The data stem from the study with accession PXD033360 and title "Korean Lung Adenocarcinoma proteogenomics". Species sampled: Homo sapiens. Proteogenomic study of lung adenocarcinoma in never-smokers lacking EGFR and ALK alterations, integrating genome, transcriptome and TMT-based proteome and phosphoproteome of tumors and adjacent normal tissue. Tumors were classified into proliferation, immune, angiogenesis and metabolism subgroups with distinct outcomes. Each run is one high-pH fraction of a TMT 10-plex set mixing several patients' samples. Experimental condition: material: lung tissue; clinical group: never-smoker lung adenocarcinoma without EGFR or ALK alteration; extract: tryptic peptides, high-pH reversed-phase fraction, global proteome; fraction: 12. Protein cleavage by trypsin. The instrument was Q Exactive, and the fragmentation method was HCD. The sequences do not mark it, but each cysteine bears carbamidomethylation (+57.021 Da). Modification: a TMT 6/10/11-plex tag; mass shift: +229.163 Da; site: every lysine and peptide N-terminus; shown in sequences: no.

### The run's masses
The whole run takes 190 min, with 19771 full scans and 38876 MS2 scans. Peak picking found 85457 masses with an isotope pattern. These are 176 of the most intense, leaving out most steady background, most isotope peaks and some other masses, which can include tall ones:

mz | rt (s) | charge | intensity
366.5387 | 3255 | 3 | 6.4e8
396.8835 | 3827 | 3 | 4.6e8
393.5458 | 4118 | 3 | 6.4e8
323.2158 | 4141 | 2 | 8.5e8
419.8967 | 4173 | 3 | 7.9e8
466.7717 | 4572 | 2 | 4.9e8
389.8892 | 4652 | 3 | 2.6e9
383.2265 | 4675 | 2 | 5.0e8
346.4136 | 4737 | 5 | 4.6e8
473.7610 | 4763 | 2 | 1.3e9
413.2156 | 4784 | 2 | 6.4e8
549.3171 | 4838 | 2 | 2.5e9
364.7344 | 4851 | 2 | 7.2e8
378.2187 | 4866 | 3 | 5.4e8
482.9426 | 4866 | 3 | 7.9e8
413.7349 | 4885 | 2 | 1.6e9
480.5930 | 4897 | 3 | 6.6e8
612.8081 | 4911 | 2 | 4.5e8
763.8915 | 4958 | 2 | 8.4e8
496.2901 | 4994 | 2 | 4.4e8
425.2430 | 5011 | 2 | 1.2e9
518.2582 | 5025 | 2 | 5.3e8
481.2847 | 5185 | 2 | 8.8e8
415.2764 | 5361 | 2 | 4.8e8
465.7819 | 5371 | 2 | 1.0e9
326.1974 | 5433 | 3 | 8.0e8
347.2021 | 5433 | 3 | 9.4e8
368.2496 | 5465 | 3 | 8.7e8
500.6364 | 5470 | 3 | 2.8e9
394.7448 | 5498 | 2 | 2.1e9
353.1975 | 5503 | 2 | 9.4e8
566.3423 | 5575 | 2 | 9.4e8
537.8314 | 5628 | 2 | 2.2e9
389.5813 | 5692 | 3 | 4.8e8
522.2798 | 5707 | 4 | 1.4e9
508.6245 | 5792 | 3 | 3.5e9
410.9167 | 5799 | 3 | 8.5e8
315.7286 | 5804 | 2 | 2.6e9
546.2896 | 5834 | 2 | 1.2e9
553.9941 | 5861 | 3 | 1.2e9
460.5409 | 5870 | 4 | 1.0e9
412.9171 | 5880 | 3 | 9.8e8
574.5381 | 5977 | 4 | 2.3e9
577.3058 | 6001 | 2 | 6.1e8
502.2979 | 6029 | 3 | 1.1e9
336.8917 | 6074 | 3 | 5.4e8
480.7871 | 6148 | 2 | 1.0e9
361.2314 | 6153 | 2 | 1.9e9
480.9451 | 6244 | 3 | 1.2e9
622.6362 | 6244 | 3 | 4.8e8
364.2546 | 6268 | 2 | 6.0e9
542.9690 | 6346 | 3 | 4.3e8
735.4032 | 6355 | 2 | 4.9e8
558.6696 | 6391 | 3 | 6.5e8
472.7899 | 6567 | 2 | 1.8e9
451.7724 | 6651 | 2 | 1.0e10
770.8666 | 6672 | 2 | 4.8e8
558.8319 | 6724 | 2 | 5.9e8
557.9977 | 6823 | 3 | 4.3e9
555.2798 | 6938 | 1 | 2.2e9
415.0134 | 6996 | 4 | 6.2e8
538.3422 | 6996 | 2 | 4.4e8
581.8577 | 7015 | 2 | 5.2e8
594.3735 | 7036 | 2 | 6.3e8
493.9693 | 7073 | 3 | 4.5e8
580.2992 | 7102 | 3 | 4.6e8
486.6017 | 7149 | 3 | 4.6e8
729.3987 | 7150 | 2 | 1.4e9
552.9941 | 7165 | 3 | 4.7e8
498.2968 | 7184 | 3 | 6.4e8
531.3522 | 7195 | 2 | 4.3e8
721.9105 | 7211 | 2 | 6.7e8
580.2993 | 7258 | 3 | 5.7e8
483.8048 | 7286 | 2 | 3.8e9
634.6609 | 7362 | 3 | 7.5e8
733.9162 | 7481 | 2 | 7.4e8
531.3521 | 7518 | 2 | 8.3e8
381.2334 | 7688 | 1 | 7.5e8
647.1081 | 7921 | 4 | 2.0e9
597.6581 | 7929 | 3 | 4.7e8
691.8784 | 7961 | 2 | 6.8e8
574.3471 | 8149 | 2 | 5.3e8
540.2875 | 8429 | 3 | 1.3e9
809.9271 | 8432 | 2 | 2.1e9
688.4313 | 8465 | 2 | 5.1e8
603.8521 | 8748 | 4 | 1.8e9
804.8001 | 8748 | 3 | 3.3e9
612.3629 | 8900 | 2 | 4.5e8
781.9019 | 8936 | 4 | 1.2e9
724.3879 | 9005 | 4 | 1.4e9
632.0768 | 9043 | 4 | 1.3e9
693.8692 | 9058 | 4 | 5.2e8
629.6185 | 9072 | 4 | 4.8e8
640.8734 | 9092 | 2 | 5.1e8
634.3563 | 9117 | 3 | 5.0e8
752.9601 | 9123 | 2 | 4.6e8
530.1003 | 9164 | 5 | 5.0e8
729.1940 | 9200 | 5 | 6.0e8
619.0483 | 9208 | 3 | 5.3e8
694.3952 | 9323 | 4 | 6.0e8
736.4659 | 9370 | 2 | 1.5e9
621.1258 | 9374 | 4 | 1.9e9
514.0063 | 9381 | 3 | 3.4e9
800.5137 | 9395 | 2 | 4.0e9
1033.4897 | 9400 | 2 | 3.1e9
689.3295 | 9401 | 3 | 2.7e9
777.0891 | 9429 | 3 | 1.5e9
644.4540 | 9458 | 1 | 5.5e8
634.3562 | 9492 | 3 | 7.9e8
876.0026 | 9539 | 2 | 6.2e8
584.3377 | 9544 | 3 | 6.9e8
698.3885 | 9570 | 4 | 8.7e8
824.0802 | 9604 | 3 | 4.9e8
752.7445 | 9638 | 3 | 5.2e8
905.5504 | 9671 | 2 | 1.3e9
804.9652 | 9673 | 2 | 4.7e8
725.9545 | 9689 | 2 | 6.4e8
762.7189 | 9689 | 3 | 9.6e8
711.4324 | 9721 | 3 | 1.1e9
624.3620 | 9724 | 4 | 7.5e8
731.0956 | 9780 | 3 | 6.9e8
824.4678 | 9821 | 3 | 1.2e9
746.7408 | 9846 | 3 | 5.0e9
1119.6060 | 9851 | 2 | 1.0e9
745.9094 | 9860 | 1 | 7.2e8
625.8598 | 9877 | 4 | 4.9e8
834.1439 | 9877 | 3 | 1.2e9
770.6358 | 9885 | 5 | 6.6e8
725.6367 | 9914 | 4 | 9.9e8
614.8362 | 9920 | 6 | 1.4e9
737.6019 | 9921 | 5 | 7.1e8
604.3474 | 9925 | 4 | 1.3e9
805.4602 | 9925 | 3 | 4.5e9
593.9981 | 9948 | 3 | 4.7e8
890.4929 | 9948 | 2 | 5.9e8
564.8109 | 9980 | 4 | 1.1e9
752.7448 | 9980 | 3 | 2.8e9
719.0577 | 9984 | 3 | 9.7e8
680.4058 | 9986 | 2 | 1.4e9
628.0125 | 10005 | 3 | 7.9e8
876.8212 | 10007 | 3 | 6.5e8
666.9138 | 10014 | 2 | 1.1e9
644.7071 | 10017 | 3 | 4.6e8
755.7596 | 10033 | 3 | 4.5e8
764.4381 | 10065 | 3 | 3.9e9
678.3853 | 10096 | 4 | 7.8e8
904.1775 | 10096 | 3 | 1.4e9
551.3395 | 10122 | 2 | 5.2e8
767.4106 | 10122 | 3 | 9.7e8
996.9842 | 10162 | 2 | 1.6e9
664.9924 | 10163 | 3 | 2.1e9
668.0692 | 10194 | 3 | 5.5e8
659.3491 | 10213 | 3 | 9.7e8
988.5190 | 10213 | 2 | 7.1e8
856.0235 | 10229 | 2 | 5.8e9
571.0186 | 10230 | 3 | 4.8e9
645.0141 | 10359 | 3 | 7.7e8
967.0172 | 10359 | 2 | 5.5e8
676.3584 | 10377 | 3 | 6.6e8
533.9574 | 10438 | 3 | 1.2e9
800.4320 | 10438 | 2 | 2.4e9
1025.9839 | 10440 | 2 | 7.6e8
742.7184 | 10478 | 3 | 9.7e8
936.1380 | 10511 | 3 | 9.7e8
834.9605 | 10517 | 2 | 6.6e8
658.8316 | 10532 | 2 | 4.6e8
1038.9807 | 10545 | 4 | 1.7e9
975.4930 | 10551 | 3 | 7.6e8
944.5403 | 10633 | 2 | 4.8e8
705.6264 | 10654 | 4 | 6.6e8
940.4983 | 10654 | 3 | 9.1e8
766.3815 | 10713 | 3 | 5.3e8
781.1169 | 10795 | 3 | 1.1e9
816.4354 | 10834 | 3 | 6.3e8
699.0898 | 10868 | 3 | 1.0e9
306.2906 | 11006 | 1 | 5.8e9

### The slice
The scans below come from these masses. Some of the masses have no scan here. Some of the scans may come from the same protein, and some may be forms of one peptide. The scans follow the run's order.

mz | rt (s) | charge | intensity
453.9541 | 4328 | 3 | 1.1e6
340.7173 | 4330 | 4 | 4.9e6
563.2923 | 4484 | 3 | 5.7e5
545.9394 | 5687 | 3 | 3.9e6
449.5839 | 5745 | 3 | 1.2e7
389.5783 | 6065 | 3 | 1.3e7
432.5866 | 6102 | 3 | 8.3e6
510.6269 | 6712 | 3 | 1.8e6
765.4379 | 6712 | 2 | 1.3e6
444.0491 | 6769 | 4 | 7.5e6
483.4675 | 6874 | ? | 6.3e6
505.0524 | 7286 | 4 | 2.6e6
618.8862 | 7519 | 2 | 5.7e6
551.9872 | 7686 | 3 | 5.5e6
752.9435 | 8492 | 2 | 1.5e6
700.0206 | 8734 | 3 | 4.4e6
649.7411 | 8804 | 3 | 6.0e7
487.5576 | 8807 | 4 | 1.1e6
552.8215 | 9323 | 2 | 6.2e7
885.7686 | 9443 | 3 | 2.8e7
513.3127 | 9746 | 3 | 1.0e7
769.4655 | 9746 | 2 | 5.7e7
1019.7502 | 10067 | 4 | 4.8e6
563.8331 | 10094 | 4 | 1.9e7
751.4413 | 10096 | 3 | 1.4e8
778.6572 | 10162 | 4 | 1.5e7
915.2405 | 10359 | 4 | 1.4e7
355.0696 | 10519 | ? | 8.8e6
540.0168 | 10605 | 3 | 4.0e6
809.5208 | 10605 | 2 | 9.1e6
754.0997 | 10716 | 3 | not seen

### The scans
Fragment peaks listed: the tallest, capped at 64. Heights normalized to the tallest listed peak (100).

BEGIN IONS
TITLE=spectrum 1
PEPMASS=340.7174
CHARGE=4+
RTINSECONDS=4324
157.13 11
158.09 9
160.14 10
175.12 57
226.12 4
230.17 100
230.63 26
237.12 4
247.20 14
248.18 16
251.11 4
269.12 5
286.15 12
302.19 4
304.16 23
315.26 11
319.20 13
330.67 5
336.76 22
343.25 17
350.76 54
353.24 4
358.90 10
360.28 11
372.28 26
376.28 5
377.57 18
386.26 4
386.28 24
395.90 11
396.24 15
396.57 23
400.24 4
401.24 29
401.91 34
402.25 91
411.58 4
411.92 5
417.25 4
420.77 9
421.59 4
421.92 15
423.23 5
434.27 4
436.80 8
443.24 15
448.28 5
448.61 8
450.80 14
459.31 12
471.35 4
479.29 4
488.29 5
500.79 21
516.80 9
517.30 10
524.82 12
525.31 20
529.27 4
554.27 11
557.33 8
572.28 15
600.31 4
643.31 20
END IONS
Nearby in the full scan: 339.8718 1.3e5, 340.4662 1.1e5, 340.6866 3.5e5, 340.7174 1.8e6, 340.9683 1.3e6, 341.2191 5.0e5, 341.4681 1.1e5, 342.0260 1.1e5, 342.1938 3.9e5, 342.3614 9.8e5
Match: LKAERER 0.99
Fragment ions:
ion	m/z
y1	175.12
y2	304.16
y3++	230.63
y5++	330.67
b1	343.25
b2++	350.76
b3++	386.28
b4++	450.80
y1-NH3	158.09
y2-H2O	286.15
y3-NH3	443.24
y4-NH3	572.28
y5-NH3	643.31
y6-NH3++	500.79
a1	315.26
intact tag	230.17

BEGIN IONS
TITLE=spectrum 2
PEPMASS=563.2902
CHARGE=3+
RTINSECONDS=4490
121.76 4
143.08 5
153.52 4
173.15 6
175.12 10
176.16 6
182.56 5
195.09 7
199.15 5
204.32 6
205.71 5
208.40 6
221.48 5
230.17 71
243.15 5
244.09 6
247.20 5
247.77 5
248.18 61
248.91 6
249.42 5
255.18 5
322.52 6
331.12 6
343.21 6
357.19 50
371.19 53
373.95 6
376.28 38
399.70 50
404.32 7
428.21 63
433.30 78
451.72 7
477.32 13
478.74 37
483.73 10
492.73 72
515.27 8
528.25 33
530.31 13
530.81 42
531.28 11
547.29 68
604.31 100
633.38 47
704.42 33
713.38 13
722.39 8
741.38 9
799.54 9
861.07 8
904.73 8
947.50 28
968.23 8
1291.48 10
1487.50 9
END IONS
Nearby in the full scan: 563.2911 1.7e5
Match: TTN(+0.98)GHGGEAAEGK 0.90
Fragment ions:
ion	m/z
y1	376.28
y2	433.30
y4	633.38
y5	704.42
y8	947.50
b3	547.29
b4	604.31
b5	741.38
b5++	371.19
b6++	399.70
b7++	428.21
b8++	492.73
b9++	528.25
b8-H2O++	483.73
a5	713.38
internal AA	143.08
internal GH	195.09
internal GGE	244.09
intact tag	230.17

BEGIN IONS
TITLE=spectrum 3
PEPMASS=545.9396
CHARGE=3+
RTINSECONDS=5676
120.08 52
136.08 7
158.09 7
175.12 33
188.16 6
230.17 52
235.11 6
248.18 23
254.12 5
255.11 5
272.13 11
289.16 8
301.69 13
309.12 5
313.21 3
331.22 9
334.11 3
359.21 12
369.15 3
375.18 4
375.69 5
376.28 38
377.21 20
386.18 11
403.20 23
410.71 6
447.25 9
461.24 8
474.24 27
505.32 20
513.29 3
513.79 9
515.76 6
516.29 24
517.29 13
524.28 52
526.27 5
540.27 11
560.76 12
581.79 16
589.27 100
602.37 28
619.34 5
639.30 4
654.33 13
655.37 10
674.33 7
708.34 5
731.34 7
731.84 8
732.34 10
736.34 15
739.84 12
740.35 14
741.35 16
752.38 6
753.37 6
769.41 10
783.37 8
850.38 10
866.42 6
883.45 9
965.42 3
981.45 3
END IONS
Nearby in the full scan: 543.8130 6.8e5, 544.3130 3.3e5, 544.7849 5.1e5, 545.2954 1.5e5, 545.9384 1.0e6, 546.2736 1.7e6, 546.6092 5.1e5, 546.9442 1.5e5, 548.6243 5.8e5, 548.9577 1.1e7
Match: EDDFNNRLNNR 0.99
Fragment ions:
ion	m/z
y1	175.12
y2	289.16
y3	403.20
y4	516.29
y8++	524.28
y9++	581.79
y10++	639.30
b1	359.21
b2	474.24
b3	589.27
b4	736.34
b5	850.38
b7++	560.76
b9++	674.33
y1-NH3	158.09
y2-NH3	272.13
y3-NH3	386.18
y5-NH3	655.37
y6-NH3	769.41
y7-NH3	883.45
y8-NH3++	515.76
a1	331.22
a4	708.34
parent-NH3+++	540.27
immonium F	120.08
intact tag	230.17

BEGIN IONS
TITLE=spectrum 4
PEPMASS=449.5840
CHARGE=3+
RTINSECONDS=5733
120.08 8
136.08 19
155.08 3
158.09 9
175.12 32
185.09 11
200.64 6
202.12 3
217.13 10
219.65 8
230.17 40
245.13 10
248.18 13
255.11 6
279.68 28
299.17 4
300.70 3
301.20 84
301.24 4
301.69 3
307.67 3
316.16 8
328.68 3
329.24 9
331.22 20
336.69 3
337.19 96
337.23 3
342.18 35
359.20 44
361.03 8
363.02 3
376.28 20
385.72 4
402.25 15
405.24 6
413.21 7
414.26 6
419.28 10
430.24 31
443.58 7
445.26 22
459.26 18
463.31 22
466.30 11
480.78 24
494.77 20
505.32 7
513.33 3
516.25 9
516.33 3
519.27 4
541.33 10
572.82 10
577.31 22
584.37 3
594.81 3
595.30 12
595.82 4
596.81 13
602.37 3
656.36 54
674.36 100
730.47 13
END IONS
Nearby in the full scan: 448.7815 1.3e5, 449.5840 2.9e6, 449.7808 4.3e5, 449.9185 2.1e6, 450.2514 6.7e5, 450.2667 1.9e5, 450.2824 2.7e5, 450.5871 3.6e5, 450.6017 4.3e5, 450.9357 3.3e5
Match: ATRDPFAPSR 0.99
Fragment ions:
ion	m/z
y1	175.12
y3	359.20
y4	430.24
y5	577.31
y6	674.36
b2	402.25
b3++	279.68
b4++	337.19
b5++	385.72
b6++	459.26
b7++	494.77
y1-NH3	158.09
y2-NH3	245.13
y3-NH3	342.18
y4-NH3	413.21
b3-NH3	541.33
b4-NH3	656.36
b4-NH3++	328.68
parent-H2O+++	443.58
internal PS	185.09
internal PFA	316.16
internal RDPF	516.25
immonium F	120.08
intact tag	230.17

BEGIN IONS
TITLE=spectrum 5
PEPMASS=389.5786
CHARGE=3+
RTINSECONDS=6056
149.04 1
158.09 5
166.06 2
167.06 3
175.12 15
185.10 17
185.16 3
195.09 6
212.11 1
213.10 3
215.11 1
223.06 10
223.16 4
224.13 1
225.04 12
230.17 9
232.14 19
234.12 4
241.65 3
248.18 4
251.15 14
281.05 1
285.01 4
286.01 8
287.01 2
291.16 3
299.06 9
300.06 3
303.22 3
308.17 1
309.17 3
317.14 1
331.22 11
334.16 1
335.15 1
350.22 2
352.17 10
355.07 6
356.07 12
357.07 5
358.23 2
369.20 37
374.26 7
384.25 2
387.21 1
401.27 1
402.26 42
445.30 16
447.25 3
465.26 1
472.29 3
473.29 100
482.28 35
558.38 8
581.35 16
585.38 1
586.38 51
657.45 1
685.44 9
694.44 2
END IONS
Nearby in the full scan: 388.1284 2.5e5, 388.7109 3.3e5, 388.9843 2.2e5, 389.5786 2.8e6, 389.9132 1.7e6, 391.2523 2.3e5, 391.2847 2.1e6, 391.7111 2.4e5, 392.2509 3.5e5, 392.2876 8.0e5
Match: TAALVLHGR 0.99
Fragment ions:
ion	m/z
y1	175.12
y2	232.14
y3	369.20
y3++	185.10
y4	482.28
y4++	241.65
y5	581.35
y6	694.44
b1	331.22
b2	402.26
b3	473.29
b4	586.38
b5	685.44
y1-NH3	158.09
y2-NH3	215.11
y3-NH3	352.17
y4-NH3	465.26
b2-H2O	384.25
a1	303.22
a2	374.26
a3	445.30
a4	558.38
a5	657.45
internal HG	195.09
internal LH-CO	223.16
internal LH	251.15
internal LHG	308.17
internal VLH	350.22
intact tag	230.17

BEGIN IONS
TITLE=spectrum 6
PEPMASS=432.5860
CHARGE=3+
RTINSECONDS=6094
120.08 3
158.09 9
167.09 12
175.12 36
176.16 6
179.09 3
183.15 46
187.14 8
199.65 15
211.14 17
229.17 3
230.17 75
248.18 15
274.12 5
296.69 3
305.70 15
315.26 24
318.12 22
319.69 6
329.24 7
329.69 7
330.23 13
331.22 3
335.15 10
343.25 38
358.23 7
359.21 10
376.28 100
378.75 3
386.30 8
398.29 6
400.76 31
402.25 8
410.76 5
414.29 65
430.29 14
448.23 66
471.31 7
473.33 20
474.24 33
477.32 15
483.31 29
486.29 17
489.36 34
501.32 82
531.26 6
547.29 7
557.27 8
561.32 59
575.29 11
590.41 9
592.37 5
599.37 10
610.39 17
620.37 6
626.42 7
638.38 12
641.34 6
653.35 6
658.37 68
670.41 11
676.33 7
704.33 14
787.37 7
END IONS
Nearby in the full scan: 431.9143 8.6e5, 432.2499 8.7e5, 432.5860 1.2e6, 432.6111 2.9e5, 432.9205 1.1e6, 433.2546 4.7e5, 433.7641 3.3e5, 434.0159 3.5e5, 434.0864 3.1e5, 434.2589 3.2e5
Match: IASHPILCR 0.99
Fragment ions:
ion	m/z
y1	175.12
y2	335.15
y3	448.23
y4	561.32
y5	658.37
y5++	329.69
b1	343.25
b2	414.29
b3	501.32
b4	638.38
b4++	319.69
y1-NH3	158.09
y2-NH3	318.12
y5-NH3	641.34
b3-H2O	483.31
b4-H2O	620.37
b5-H2O++	359.21
a1	315.26
a2	386.30
a3	473.33
a4	610.39
internal PI-CO	183.15
internal PI	211.14
internal LC	274.12
intact tag	230.17

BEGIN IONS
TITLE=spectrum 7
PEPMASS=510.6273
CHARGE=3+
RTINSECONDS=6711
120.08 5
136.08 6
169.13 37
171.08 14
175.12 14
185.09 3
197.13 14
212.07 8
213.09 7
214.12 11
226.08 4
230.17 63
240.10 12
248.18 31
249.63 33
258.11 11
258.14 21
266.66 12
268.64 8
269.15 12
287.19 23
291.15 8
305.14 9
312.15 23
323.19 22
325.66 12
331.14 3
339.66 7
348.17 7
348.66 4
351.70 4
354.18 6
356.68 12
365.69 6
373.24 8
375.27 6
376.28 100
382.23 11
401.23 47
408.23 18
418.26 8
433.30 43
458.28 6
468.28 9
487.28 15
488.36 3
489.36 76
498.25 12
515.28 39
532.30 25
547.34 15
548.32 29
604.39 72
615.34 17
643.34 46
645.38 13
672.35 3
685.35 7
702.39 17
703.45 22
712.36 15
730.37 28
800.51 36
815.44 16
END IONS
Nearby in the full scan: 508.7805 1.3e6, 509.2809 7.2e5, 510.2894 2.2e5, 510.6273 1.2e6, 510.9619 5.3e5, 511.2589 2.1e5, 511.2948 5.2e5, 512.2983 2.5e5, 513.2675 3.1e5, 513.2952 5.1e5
Match: GNNQSPVDIK 0.99
Fragment ions:
ion	m/z
y1	376.28
y2	489.36
y3	604.39
y4	703.45
y5	800.51
b1	287.19
b2	401.23
b3	515.28
b4	643.34
b5	730.37
b3-NH3	498.25
b5-H2O	712.36
a2	373.24
a3	487.28
a4	615.34
internal PV-CO	169.13
internal SP	185.09
internal PV	197.13
internal PVD	312.15
intact tag	230.17

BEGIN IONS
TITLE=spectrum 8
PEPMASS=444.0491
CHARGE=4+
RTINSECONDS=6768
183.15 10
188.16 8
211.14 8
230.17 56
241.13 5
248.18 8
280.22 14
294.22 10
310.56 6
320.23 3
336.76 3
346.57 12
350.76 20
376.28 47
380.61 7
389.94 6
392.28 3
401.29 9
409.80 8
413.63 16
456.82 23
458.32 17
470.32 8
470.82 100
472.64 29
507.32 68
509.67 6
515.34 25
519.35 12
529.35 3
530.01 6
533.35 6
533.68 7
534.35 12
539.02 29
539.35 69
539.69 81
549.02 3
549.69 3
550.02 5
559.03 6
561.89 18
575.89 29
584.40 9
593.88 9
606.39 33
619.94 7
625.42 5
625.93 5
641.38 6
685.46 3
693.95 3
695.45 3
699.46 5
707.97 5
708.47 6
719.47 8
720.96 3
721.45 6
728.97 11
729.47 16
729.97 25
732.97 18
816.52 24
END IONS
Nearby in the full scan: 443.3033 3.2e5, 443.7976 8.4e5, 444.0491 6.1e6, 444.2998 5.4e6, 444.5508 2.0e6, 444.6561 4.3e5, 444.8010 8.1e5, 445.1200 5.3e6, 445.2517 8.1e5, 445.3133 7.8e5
Match: KLTRPLVMK 0.99
Fragment ions:
ion	m/z
y1	376.28
y2	507.32
y3	606.39
y4	719.47
y5	816.52
y8++	593.88
b1++	294.22
b2++	350.76
b3++	401.29
b6++	584.40
b6+++	389.94
b8++	699.46
b3-H2O++	392.28
b4-NH3++	470.82
b5-NH3++	519.35
b6-NH3++	575.89
b7-NH3++	625.42
intact tag	230.17
b7-NH3++ iso1	625.93

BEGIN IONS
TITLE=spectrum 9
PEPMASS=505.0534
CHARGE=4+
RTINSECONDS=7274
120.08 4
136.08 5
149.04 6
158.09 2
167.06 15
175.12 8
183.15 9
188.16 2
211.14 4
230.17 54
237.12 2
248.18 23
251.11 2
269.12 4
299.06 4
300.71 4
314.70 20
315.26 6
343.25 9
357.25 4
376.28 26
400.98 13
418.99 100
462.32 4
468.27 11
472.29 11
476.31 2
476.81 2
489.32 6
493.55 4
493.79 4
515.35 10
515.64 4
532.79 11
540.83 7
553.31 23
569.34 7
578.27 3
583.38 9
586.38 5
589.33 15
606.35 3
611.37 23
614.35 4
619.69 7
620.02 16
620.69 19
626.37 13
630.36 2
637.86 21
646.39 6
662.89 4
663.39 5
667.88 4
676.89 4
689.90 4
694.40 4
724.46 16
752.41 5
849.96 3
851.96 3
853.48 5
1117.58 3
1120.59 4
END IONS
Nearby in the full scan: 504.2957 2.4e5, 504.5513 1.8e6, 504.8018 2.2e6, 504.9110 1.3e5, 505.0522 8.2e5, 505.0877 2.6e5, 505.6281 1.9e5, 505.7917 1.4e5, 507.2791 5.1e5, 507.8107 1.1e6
Match: IERLPLEGNTMRK isolated at M+2 0.99
Fragment ions:
ion	m/z
y1	376.28
y6++	468.27
y7++	532.79
y8++	589.33
y9++	637.86
y10++	694.40
b1	343.25
b2	472.29
b3++	314.70
b6++	476.31
b7++	540.83
b8++	569.34
b9++	626.37
b10++	676.89
y2-NH3	515.35
y3-NH3	646.39
b3-NH3	611.37
b4-NH3	724.46
b10-H2O++	667.88
a1	315.26
intact tag	230.17
b6++ iso1	476.81

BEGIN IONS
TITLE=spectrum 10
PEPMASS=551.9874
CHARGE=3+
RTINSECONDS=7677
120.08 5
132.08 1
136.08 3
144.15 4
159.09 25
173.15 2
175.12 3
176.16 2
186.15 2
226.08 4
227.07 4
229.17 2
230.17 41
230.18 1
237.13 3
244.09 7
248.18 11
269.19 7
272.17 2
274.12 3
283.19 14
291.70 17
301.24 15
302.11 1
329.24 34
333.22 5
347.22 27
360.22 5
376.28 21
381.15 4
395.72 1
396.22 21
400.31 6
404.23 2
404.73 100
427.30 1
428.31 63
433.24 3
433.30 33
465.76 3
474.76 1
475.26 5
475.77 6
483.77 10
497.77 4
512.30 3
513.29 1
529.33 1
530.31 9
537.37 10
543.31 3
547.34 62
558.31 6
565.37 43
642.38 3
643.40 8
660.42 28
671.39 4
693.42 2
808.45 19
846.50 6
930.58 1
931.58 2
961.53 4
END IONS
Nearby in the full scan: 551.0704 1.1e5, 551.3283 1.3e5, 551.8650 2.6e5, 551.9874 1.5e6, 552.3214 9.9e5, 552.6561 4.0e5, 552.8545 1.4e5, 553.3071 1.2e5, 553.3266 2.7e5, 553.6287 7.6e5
Match: VVHQDWLNGK 0.99
Fragment ions:
ion	m/z
y1	376.28
y2	433.30
y3	547.34
y4	660.42
y5	846.50
y6	961.53
b1	329.24
b2	428.31
b3	565.37
b3++	283.19
b4	693.42
b4++	347.22
b5	808.45
b5++	404.73
b6++	497.77
y3-H2O	529.33
y3-NH3	530.31
y4-NH3	643.40
b5-H2O++	395.72
b5-NH3++	396.22
a1	301.24
a2	400.31
a3	537.37
internal VH	237.13
internal QD	244.09
internal DW-CO	274.12
internal DW	302.11
internal HQD	381.15
immonium W	159.09
intact tag	230.17

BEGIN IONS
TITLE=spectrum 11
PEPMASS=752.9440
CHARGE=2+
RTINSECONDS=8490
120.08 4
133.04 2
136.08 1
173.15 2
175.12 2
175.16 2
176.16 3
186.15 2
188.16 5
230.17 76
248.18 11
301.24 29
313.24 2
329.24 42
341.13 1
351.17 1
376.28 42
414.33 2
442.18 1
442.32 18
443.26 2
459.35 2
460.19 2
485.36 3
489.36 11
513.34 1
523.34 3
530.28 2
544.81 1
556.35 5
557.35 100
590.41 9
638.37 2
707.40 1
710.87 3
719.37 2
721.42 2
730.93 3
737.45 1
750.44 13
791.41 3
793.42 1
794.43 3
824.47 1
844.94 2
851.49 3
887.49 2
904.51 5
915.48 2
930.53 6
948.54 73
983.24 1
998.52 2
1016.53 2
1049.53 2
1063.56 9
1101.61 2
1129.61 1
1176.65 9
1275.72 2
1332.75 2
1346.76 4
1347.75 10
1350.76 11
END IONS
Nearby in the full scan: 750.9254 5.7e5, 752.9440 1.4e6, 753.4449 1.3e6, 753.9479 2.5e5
Match: VLDPTCTIK 0.99
Fragment ions:
ion	m/z
y1	376.28
y2	489.36
y3	590.41
y4	750.44
y5	851.49
y6	948.54
y7	1063.56
y8	1176.65
b1	329.24
b2	442.32
b3	557.35
b6	915.48
b7	1016.53
b8	1129.61
y6-H2O	930.53
b7-H2O	998.52
a1	301.24
a2	414.33
a6	887.49
internal PTCT	460.19
immonium C(cam)	133.04
intact tag	230.17

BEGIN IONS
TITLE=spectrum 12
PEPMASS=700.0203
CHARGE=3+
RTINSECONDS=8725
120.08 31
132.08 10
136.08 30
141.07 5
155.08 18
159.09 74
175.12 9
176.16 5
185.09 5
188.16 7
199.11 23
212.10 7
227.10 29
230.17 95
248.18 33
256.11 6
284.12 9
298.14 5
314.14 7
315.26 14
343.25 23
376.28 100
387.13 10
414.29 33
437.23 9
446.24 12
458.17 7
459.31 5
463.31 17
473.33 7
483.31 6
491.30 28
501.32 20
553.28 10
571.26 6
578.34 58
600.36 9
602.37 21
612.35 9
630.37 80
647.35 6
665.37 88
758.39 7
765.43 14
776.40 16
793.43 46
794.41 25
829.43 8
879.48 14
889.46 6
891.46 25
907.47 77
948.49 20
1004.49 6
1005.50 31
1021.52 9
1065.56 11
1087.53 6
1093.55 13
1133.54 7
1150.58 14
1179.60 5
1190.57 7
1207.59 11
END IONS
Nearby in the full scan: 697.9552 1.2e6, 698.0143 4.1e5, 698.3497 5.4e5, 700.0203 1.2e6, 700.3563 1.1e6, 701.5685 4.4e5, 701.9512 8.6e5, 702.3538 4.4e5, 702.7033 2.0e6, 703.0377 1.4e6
Match: LASEYNWGGPESSDK 0.99
Fragment ions:
ion	m/z
y1	376.28
y2	491.30
y3	578.34
y4	665.37
y5	794.41
y6	891.46
y6++	446.24
y7	948.49
y8	1005.50
b1	343.25
b2	414.29
b3	501.32
b4	630.37
b5	793.43
b6	907.47
b7	1093.55
b8	1150.58
b9	1207.59
y4-H2O	647.35
y5-H2O	776.40
y6-H2O++	437.23
b3-H2O	483.31
b4-H2O	612.35
b6-H2O	889.46
b8-NH3	1133.54
b9-NH3	1190.57
a1	315.26
a3	473.33
a4	602.37
a5	765.43
a6	879.48
a7	1065.56
a9	1179.60
internal GP	155.08
internal PE-CO	199.11
internal GGP	212.10
internal PE	227.10
internal GPE	284.12
internal PES	314.14
immonium Y	136.08
immonium W	159.09
intact tag	230.17

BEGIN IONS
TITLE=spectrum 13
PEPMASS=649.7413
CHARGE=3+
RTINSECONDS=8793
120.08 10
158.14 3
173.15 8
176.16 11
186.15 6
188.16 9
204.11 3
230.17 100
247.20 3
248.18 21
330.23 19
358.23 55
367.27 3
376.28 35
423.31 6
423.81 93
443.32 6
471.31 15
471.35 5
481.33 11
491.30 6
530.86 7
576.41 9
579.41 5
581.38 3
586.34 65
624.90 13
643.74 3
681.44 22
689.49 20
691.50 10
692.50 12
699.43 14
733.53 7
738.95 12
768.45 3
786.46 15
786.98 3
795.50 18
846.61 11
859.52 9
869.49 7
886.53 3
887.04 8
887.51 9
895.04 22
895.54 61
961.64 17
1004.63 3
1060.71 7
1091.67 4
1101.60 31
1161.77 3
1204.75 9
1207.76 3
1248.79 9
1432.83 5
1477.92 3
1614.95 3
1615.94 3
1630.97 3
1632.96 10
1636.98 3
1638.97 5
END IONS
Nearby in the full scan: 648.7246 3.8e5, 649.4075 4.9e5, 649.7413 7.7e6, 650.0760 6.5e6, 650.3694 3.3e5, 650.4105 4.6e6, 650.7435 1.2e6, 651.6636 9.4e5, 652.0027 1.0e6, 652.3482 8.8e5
Match: QIDLSTVDLKK 0.99
Fragment ions:
ion	m/z
y1	376.28
y2	733.53
y2++	367.27
y3	846.61
y3++	423.81
y4	961.64
y4++	481.33
y5	1060.71
y5++	530.86
y6	1161.77
y6++	581.38
y7	1248.79
y7++	624.90
y8++	681.44
y9++	738.95
y10++	795.50
b1	358.23
b2	471.31
b3	586.34
b4	699.43
b5	786.46
b6	887.51
b8	1101.60
y10-NH3++	786.98
b5-H2O	768.45
b6-H2O	869.49
a1	330.23
a2	443.32
parent-H2O+++	643.74
internal LK	471.35
intact tag	230.17

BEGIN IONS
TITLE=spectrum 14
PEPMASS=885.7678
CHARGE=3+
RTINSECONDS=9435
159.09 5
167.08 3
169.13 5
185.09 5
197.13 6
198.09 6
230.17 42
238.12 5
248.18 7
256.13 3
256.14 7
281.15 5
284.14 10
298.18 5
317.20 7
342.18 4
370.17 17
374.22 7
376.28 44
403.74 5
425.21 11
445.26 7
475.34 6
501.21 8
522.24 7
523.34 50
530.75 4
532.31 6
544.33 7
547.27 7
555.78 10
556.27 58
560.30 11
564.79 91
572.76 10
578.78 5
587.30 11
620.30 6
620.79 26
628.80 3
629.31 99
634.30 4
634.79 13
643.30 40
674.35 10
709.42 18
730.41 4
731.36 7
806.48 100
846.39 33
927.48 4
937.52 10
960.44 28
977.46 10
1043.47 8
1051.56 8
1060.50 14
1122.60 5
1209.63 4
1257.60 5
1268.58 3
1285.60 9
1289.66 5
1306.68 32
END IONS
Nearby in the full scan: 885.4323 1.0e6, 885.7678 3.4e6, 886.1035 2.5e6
Match: SGWNGDNM(+15.99)LEPSANMPWFK 0.90
Fragment ions:
ion	m/z
y1	376.28
y2	523.34
y3	709.42
y4	806.48
y4++	403.74
y5	937.52
y6	1051.56
y7	1122.60
y8	1209.63
y9	1306.68
b1	317.20
b2	374.22
b3	560.30
b4	674.35
b5	731.36
b6	846.39
b7	960.44
y9-NH3	1289.66
b8-CH4SO	1043.47
b10-CH4SO	1285.60
a3	532.31
internal PSA-H2O	238.12
internal PSA	256.13
internal PSAN	370.17
internal PSANM	501.21
immonium W	159.09
intact tag	230.17

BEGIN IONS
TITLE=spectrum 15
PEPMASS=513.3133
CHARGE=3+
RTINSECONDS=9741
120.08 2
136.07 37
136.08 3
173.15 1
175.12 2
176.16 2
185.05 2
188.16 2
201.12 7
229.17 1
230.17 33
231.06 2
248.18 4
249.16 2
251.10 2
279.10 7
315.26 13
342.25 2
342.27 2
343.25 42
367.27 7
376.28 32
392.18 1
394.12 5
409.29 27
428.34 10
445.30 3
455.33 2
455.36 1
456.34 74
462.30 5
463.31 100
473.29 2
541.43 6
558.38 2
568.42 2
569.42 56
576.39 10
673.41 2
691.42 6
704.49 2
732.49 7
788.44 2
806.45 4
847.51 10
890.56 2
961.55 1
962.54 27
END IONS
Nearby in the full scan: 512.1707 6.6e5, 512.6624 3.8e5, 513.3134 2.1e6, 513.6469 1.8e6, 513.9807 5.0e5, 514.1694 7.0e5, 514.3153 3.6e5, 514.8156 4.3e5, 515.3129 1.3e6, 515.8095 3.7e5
Match: LIIYDDLSK 0.99
Fragment ions:
ion	m/z
y1	376.28
y2	463.31
y3	576.39
y4	691.42
y5	806.45
b1	343.25
b2	456.34
b3	569.42
b4	732.49
b5	847.51
b6	962.54
y2-H2O	445.30
y3-H2O	558.38
y4-H2O	673.41
y5-H2O	788.44
a1	315.26
a2	428.34
a3	541.43
a4	704.49
internal LS	201.12
internal DD	231.06
internal YD-CO	251.10
internal YD	279.10
internal IYD	392.18
internal YDD	394.12
immonium Y	136.07
intact tag	230.17

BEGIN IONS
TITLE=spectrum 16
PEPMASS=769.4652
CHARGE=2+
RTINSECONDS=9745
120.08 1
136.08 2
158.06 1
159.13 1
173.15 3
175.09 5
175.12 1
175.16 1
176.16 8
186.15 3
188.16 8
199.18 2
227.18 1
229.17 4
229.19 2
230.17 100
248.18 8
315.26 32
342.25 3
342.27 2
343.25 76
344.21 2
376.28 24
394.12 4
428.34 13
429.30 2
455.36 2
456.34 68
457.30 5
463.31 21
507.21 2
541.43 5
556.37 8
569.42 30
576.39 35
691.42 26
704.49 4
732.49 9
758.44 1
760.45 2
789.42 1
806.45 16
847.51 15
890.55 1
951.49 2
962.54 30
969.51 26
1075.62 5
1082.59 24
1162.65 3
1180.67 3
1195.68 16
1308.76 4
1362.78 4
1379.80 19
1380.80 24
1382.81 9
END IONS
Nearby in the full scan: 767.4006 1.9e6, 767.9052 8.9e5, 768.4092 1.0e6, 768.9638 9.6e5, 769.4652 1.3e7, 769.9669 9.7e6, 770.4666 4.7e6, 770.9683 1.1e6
The same neutral mass as scan 15, in a different charge state and at about the same time. Recurring here: that scan's b4, b5, b6, y1, y2, y3, y4 and y5.
Match: LIIYDDLSK 0.99
Fragment ions:
ion	m/z
y1	376.28
y2	463.31
y3	576.39
y4	691.42
y5	806.45
y6	969.51
y7	1082.59
y8	1195.68
b1	343.25
b2	456.34
b3	569.42
b4	732.49
b5	847.51
b6	962.54
b7	1075.62
b8	1162.65
y5-NH3	789.42
y6-H2O	951.49
a1	315.26
a2	428.34
a3	541.43
a4	704.49
parent-H2O++	760.45
internal II-CO	199.18
internal II	227.18
internal YDD	394.12
internal IYDD	507.21
immonium Y	136.08
intact tag	230.17

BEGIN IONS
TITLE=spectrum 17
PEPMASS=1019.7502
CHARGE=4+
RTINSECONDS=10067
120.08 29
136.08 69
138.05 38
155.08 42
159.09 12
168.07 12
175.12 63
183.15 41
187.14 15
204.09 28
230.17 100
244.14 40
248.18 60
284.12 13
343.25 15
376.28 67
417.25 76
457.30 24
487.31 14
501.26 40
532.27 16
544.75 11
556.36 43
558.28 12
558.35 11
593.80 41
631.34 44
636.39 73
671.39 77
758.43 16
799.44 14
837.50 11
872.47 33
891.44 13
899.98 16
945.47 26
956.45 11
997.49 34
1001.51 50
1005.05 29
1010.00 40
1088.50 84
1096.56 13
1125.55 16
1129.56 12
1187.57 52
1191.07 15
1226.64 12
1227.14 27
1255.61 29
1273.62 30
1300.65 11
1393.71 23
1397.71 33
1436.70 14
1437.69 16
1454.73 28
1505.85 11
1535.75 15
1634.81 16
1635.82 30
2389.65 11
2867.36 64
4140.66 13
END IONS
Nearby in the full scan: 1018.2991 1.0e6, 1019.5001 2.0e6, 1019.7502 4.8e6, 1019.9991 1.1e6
Match: LNVDSNEQGSYVVAM(+15.99)ETFTNLGPIVDM(+15.99)CVVDLER 0.90
Fragment ions:
ion	m/z
y1	175.12
y3	417.25
y4	532.27
y5	631.34
y17++	997.49
b1	343.25
b2	457.30
b3	556.36
b4	671.39
b5	758.43
b6	872.47
b7	1001.51
b8	1129.56
b10	1273.62
b11	1436.70
b12	1535.75
b13	1634.81
y9-CH4SO	1088.50
y10-CH4SO	1187.57
y11-CH4SO	1300.65
y12-CH4SO	1397.71
y13-CH4SO	1454.73
b10-H2O	1255.61
immonium F	120.08
immonium Y	136.08
intact tag	230.17
b11 iso1	1437.69
b13 iso1	1635.82

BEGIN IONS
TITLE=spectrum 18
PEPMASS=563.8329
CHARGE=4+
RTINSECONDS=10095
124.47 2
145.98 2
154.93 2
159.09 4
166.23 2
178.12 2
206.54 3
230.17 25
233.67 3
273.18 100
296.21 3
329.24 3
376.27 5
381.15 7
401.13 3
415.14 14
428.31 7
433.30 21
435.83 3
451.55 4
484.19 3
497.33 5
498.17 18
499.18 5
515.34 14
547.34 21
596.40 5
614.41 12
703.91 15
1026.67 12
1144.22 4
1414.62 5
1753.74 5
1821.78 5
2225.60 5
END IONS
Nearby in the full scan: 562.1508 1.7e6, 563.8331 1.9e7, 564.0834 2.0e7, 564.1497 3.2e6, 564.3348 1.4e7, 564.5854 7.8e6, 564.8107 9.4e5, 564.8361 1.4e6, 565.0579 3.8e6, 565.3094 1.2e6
Against scan 10, this peptide measures about 598.36 Da heavier. Recurring here: scan 10's b1, b2, y1, y2 and y3. Shifted by that mass, divided by the ion's charge: scan 10's b5++ to 703.91 (b11++ here).
Match: VVSVLTVVHQDWLNGK 0.99
Fragment ions:
ion	m/z
y1	376.27
y2	433.30
y3	547.34
b1	329.24
b2	428.31
b3	515.34
b4	614.41
b8	1026.67
b11++	703.91
b3-H2O	497.33
b4-H2O	596.40
internal HQD	381.15
immonium W	159.09
intact tag	230.17

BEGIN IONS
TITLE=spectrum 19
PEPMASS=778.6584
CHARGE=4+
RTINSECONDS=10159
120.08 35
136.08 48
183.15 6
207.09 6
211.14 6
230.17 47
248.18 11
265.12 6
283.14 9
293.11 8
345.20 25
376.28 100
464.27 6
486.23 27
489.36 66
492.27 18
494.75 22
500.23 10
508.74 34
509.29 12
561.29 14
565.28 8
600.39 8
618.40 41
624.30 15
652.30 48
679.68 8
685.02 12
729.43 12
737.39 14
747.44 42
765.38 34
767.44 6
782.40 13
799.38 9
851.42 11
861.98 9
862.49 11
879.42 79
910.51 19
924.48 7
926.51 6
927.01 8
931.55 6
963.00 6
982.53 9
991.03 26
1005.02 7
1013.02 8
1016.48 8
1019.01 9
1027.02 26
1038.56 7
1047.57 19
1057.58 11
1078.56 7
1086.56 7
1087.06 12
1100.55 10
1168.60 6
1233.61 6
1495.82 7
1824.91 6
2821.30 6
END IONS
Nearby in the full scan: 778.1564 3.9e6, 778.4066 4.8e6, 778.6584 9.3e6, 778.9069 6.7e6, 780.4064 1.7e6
Match: DFCLNHLEEARPLVEFYEEIK isolated at M+2 0.99
Fragment ions:
ion	m/z
y1	376.28
y2	489.36
y3	618.40
y4	747.44
y5	910.51
y6	1057.58
y10	1495.82
y12++	861.98
y13++	926.51
y14++	991.03
y15++	1047.57
b1	345.20
b2	492.27
b3	652.30
b4	765.38
b5	879.42
b6	1016.48
b6++	508.74
b7++	565.28
b13	1824.91
b15++	1027.02
b15+++	685.02
b16++	1100.55
y3-H2O	600.39
y4-H2O	729.43
y7-H2O	1168.60
y15-H2O++	1038.56
b6-NH3++	500.23
b11-NH3++	799.38
a2	464.27
a3	624.30
a4	737.39
a5	851.42
internal PL-CO	183.15
internal PL	211.14
internal YE-CO	265.12
internal YE	293.11
internal EEAR	486.23
immonium F	120.08
immonium Y	136.08
intact tag	230.17
y12++ iso1	862.49
y13++ iso1	927.01

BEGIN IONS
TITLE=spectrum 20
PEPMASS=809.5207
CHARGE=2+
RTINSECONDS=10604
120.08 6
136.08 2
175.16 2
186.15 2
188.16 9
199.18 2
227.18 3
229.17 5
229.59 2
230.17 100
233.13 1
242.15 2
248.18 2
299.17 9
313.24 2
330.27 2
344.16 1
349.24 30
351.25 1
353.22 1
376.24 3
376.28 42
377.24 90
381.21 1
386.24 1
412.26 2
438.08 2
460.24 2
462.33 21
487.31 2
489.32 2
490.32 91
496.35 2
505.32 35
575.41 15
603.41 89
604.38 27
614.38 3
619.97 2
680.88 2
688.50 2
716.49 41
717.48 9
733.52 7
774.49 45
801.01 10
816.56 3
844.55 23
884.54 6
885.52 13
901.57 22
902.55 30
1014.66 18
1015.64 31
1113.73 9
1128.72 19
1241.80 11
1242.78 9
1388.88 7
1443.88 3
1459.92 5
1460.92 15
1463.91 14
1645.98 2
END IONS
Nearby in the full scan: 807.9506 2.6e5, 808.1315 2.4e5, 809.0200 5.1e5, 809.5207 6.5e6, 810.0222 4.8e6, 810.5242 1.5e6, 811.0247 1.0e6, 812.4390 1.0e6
Match: FLLLQGLVEK 0.99
Fragment ions:
ion	m/z
y1	376.28
y2	505.32
y3	604.38
y4	717.48
y5	774.49
y6	902.55
y7	1015.64
y8	1128.72
y9	1241.80
b1	377.24
b2	490.32
b3	603.41
b4	716.49
b5	844.55
b6	901.57
b7	1014.66
b8	1113.73
b9	1242.78
y2-H2O	487.31
y6-NH3	885.52
b6-NH3	884.54
a1	349.24
a2	462.33
a3	575.41
a4	688.50
a5	816.56
parent-NH3++	801.01
internal LL-CO	199.18
internal LL	227.18
internal LQ	242.15
internal LQG	299.17
internal LLQG	412.26
immonium F	120.08
intact tag	230.17

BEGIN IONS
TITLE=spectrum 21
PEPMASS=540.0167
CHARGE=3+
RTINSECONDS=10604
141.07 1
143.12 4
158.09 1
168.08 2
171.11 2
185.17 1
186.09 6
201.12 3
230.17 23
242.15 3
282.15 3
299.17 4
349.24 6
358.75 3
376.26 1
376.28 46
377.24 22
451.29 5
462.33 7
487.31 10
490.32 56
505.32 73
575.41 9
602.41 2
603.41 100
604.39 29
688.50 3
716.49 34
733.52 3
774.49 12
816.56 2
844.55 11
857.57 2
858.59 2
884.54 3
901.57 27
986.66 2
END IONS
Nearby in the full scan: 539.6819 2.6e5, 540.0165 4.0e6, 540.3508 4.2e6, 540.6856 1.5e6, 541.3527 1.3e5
The same neutral mass as scan 20, in a different charge state and at about the same time. The peaks in common include that scan's b3, b4, b5, b6, y1, y2, y3 and y5.
Match: FLLLQGLVEK 0.99
Fragment ions:
ion	m/z
y1	376.28
y2	505.32
y3	604.39
y5	774.49
b1	377.24
b2	490.32
b3	603.41
b4	716.49
b5	844.55
b6	901.57
y2-H2O	487.31
b6-NH3	884.54
a1	349.24
a2	462.33
a3	575.41
a4	688.50
a5	816.56
internal GL-CO	143.12
internal QG-CO	158.09
internal GL	171.11
internal QG	186.09
internal LQ	242.15
internal LQG	299.17
intact tag	230.17

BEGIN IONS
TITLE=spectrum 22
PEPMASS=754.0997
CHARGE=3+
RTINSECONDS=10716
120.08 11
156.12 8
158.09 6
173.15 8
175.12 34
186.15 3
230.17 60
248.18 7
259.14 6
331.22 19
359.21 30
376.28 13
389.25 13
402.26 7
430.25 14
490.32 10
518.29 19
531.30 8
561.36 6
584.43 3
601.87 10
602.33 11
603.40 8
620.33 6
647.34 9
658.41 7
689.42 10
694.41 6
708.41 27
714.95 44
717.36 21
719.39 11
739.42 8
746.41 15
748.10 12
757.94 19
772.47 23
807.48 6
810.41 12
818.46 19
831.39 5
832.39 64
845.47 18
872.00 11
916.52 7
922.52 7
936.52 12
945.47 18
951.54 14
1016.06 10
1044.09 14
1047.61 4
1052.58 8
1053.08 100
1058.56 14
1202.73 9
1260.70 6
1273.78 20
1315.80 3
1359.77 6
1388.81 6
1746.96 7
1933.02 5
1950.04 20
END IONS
Match: EATADDLIKVVEELTR 0.99
Fragment ions:
ion	m/z
y1	175.12
y3	389.25
y4	518.29
y5	647.34
y6	746.41
y7	845.47
y8	1202.73
y8++	601.87
y9	1315.80
y9++	658.41
y10++	714.95
y11++	772.47
y15++	951.54
b1	359.21
b2	430.25
b3	531.30
b4	602.33
b5	717.36
b6	832.39
b7	945.47
b8	1058.56
b9++	708.41
b10++	757.94
b11++	807.48
b12++	872.00
b13++	936.52
y1-NH3	158.09
y2-NH3	259.14
a1	331.22
a2	402.26
parent-H2O+++	748.10
internal LIK	584.43
intact tag	230.17

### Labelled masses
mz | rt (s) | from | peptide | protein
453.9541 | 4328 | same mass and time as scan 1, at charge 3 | LKAERER | EEF1A1 (or a close relative)
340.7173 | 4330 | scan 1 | LKAERER | EEF1A1 (or a close relative)
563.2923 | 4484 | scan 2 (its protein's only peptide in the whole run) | TTN(+0.98)GHGGEAAEGK | TRIM29 (rests on one peptide)
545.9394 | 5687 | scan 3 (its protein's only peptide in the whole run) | EDDFNNRLNNR | CLPB (rests on one peptide)
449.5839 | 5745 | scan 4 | ATRDPFAPSR | SCYL1
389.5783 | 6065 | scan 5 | TAALVLHGR | FAM114A2
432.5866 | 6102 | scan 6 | IASHPILCR | SNX4
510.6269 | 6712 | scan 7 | GNNQSPVDIK | CA1
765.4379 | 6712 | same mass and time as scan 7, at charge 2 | GNNQSPVDIK | CA1
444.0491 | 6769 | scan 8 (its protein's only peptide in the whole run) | KLTRPLVMK | CPNE3 (rests on one peptide)
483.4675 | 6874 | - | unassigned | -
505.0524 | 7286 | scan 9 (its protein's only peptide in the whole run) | IERLPLEGNTMRK isolated at M+2 | NID1 (rests on one peptide)
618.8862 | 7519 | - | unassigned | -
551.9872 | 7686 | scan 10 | VVHQDWLNGK | IGHG2
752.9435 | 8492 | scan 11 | VLDPTCTIK | UTP15
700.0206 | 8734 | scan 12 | LASEYNWGGPESSDK | SCYL1
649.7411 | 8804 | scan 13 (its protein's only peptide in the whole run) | QIDLSTVDLKK | MANF (rests on one peptide)
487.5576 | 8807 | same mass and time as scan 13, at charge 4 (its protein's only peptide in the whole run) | QIDLSTVDLKK | MANF (rests on one peptide)
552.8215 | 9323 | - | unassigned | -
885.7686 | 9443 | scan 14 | SGWNGDNM(+15.99)LEPSANMPWFK | EEF1A1 (or a close relative)
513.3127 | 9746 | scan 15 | LIIYDDLSK | ATP5F1A
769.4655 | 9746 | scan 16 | LIIYDDLSK | ATP5F1A
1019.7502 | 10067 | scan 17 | LNVDSNEQGSYVVAM(+15.99)ETFTNLGPIVDM(+15.99)CVVDLER | DDB1
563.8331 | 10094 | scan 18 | VVSVLTVVHQDWLNGK | IGHG2
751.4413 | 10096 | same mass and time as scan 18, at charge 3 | VVSVLTVVHQDWLNGK | IGHG2
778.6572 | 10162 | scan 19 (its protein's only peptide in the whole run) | DFCLNHLEEARPLVEFYEEIK isolated at M+2 | GRK2 (rests on one peptide)
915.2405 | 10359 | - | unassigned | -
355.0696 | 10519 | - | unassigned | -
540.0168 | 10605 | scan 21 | FLLLQGLVEK | UTP15
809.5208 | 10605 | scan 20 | FLLLQGLVEK | UTP15
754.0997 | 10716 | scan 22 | EATADDLIKVVEELTR | DDB1

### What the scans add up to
- Scans 1 and 14: 2 peptides of Elongation factor 1-alpha 1 (EEF1A1, P68104). These scans cover residues 63-69 and 194-212 of its 462 residues. Each could also come from a close relative.
- Scans 4 and 12: 2 peptides of N-terminal kinase-like protein (SCYL1, Q96KG9). These scans cover residues 475-484 and 721-735 of its 808 residues.
- Scans 10 and 18: 2 peptides of Immunoglobulin heavy constant gamma 2 (IGHG2, P01859). These scans cover residues 181-196 of its 395 residues.
- Scans 11, 20 and 21: 2 peptides of U3 small nucleolar RNA-associated protein 15 homolog (UTP15, Q8TED0). These scans cover residues 380-388 and 463-472 of its 518 residues.
- Scans 17 and 22: 2 peptides of DNA damage-binding protein 1 (DDB1, Q16531). These scans cover residues 336-369 and 1123-1138 of its 1140 residues.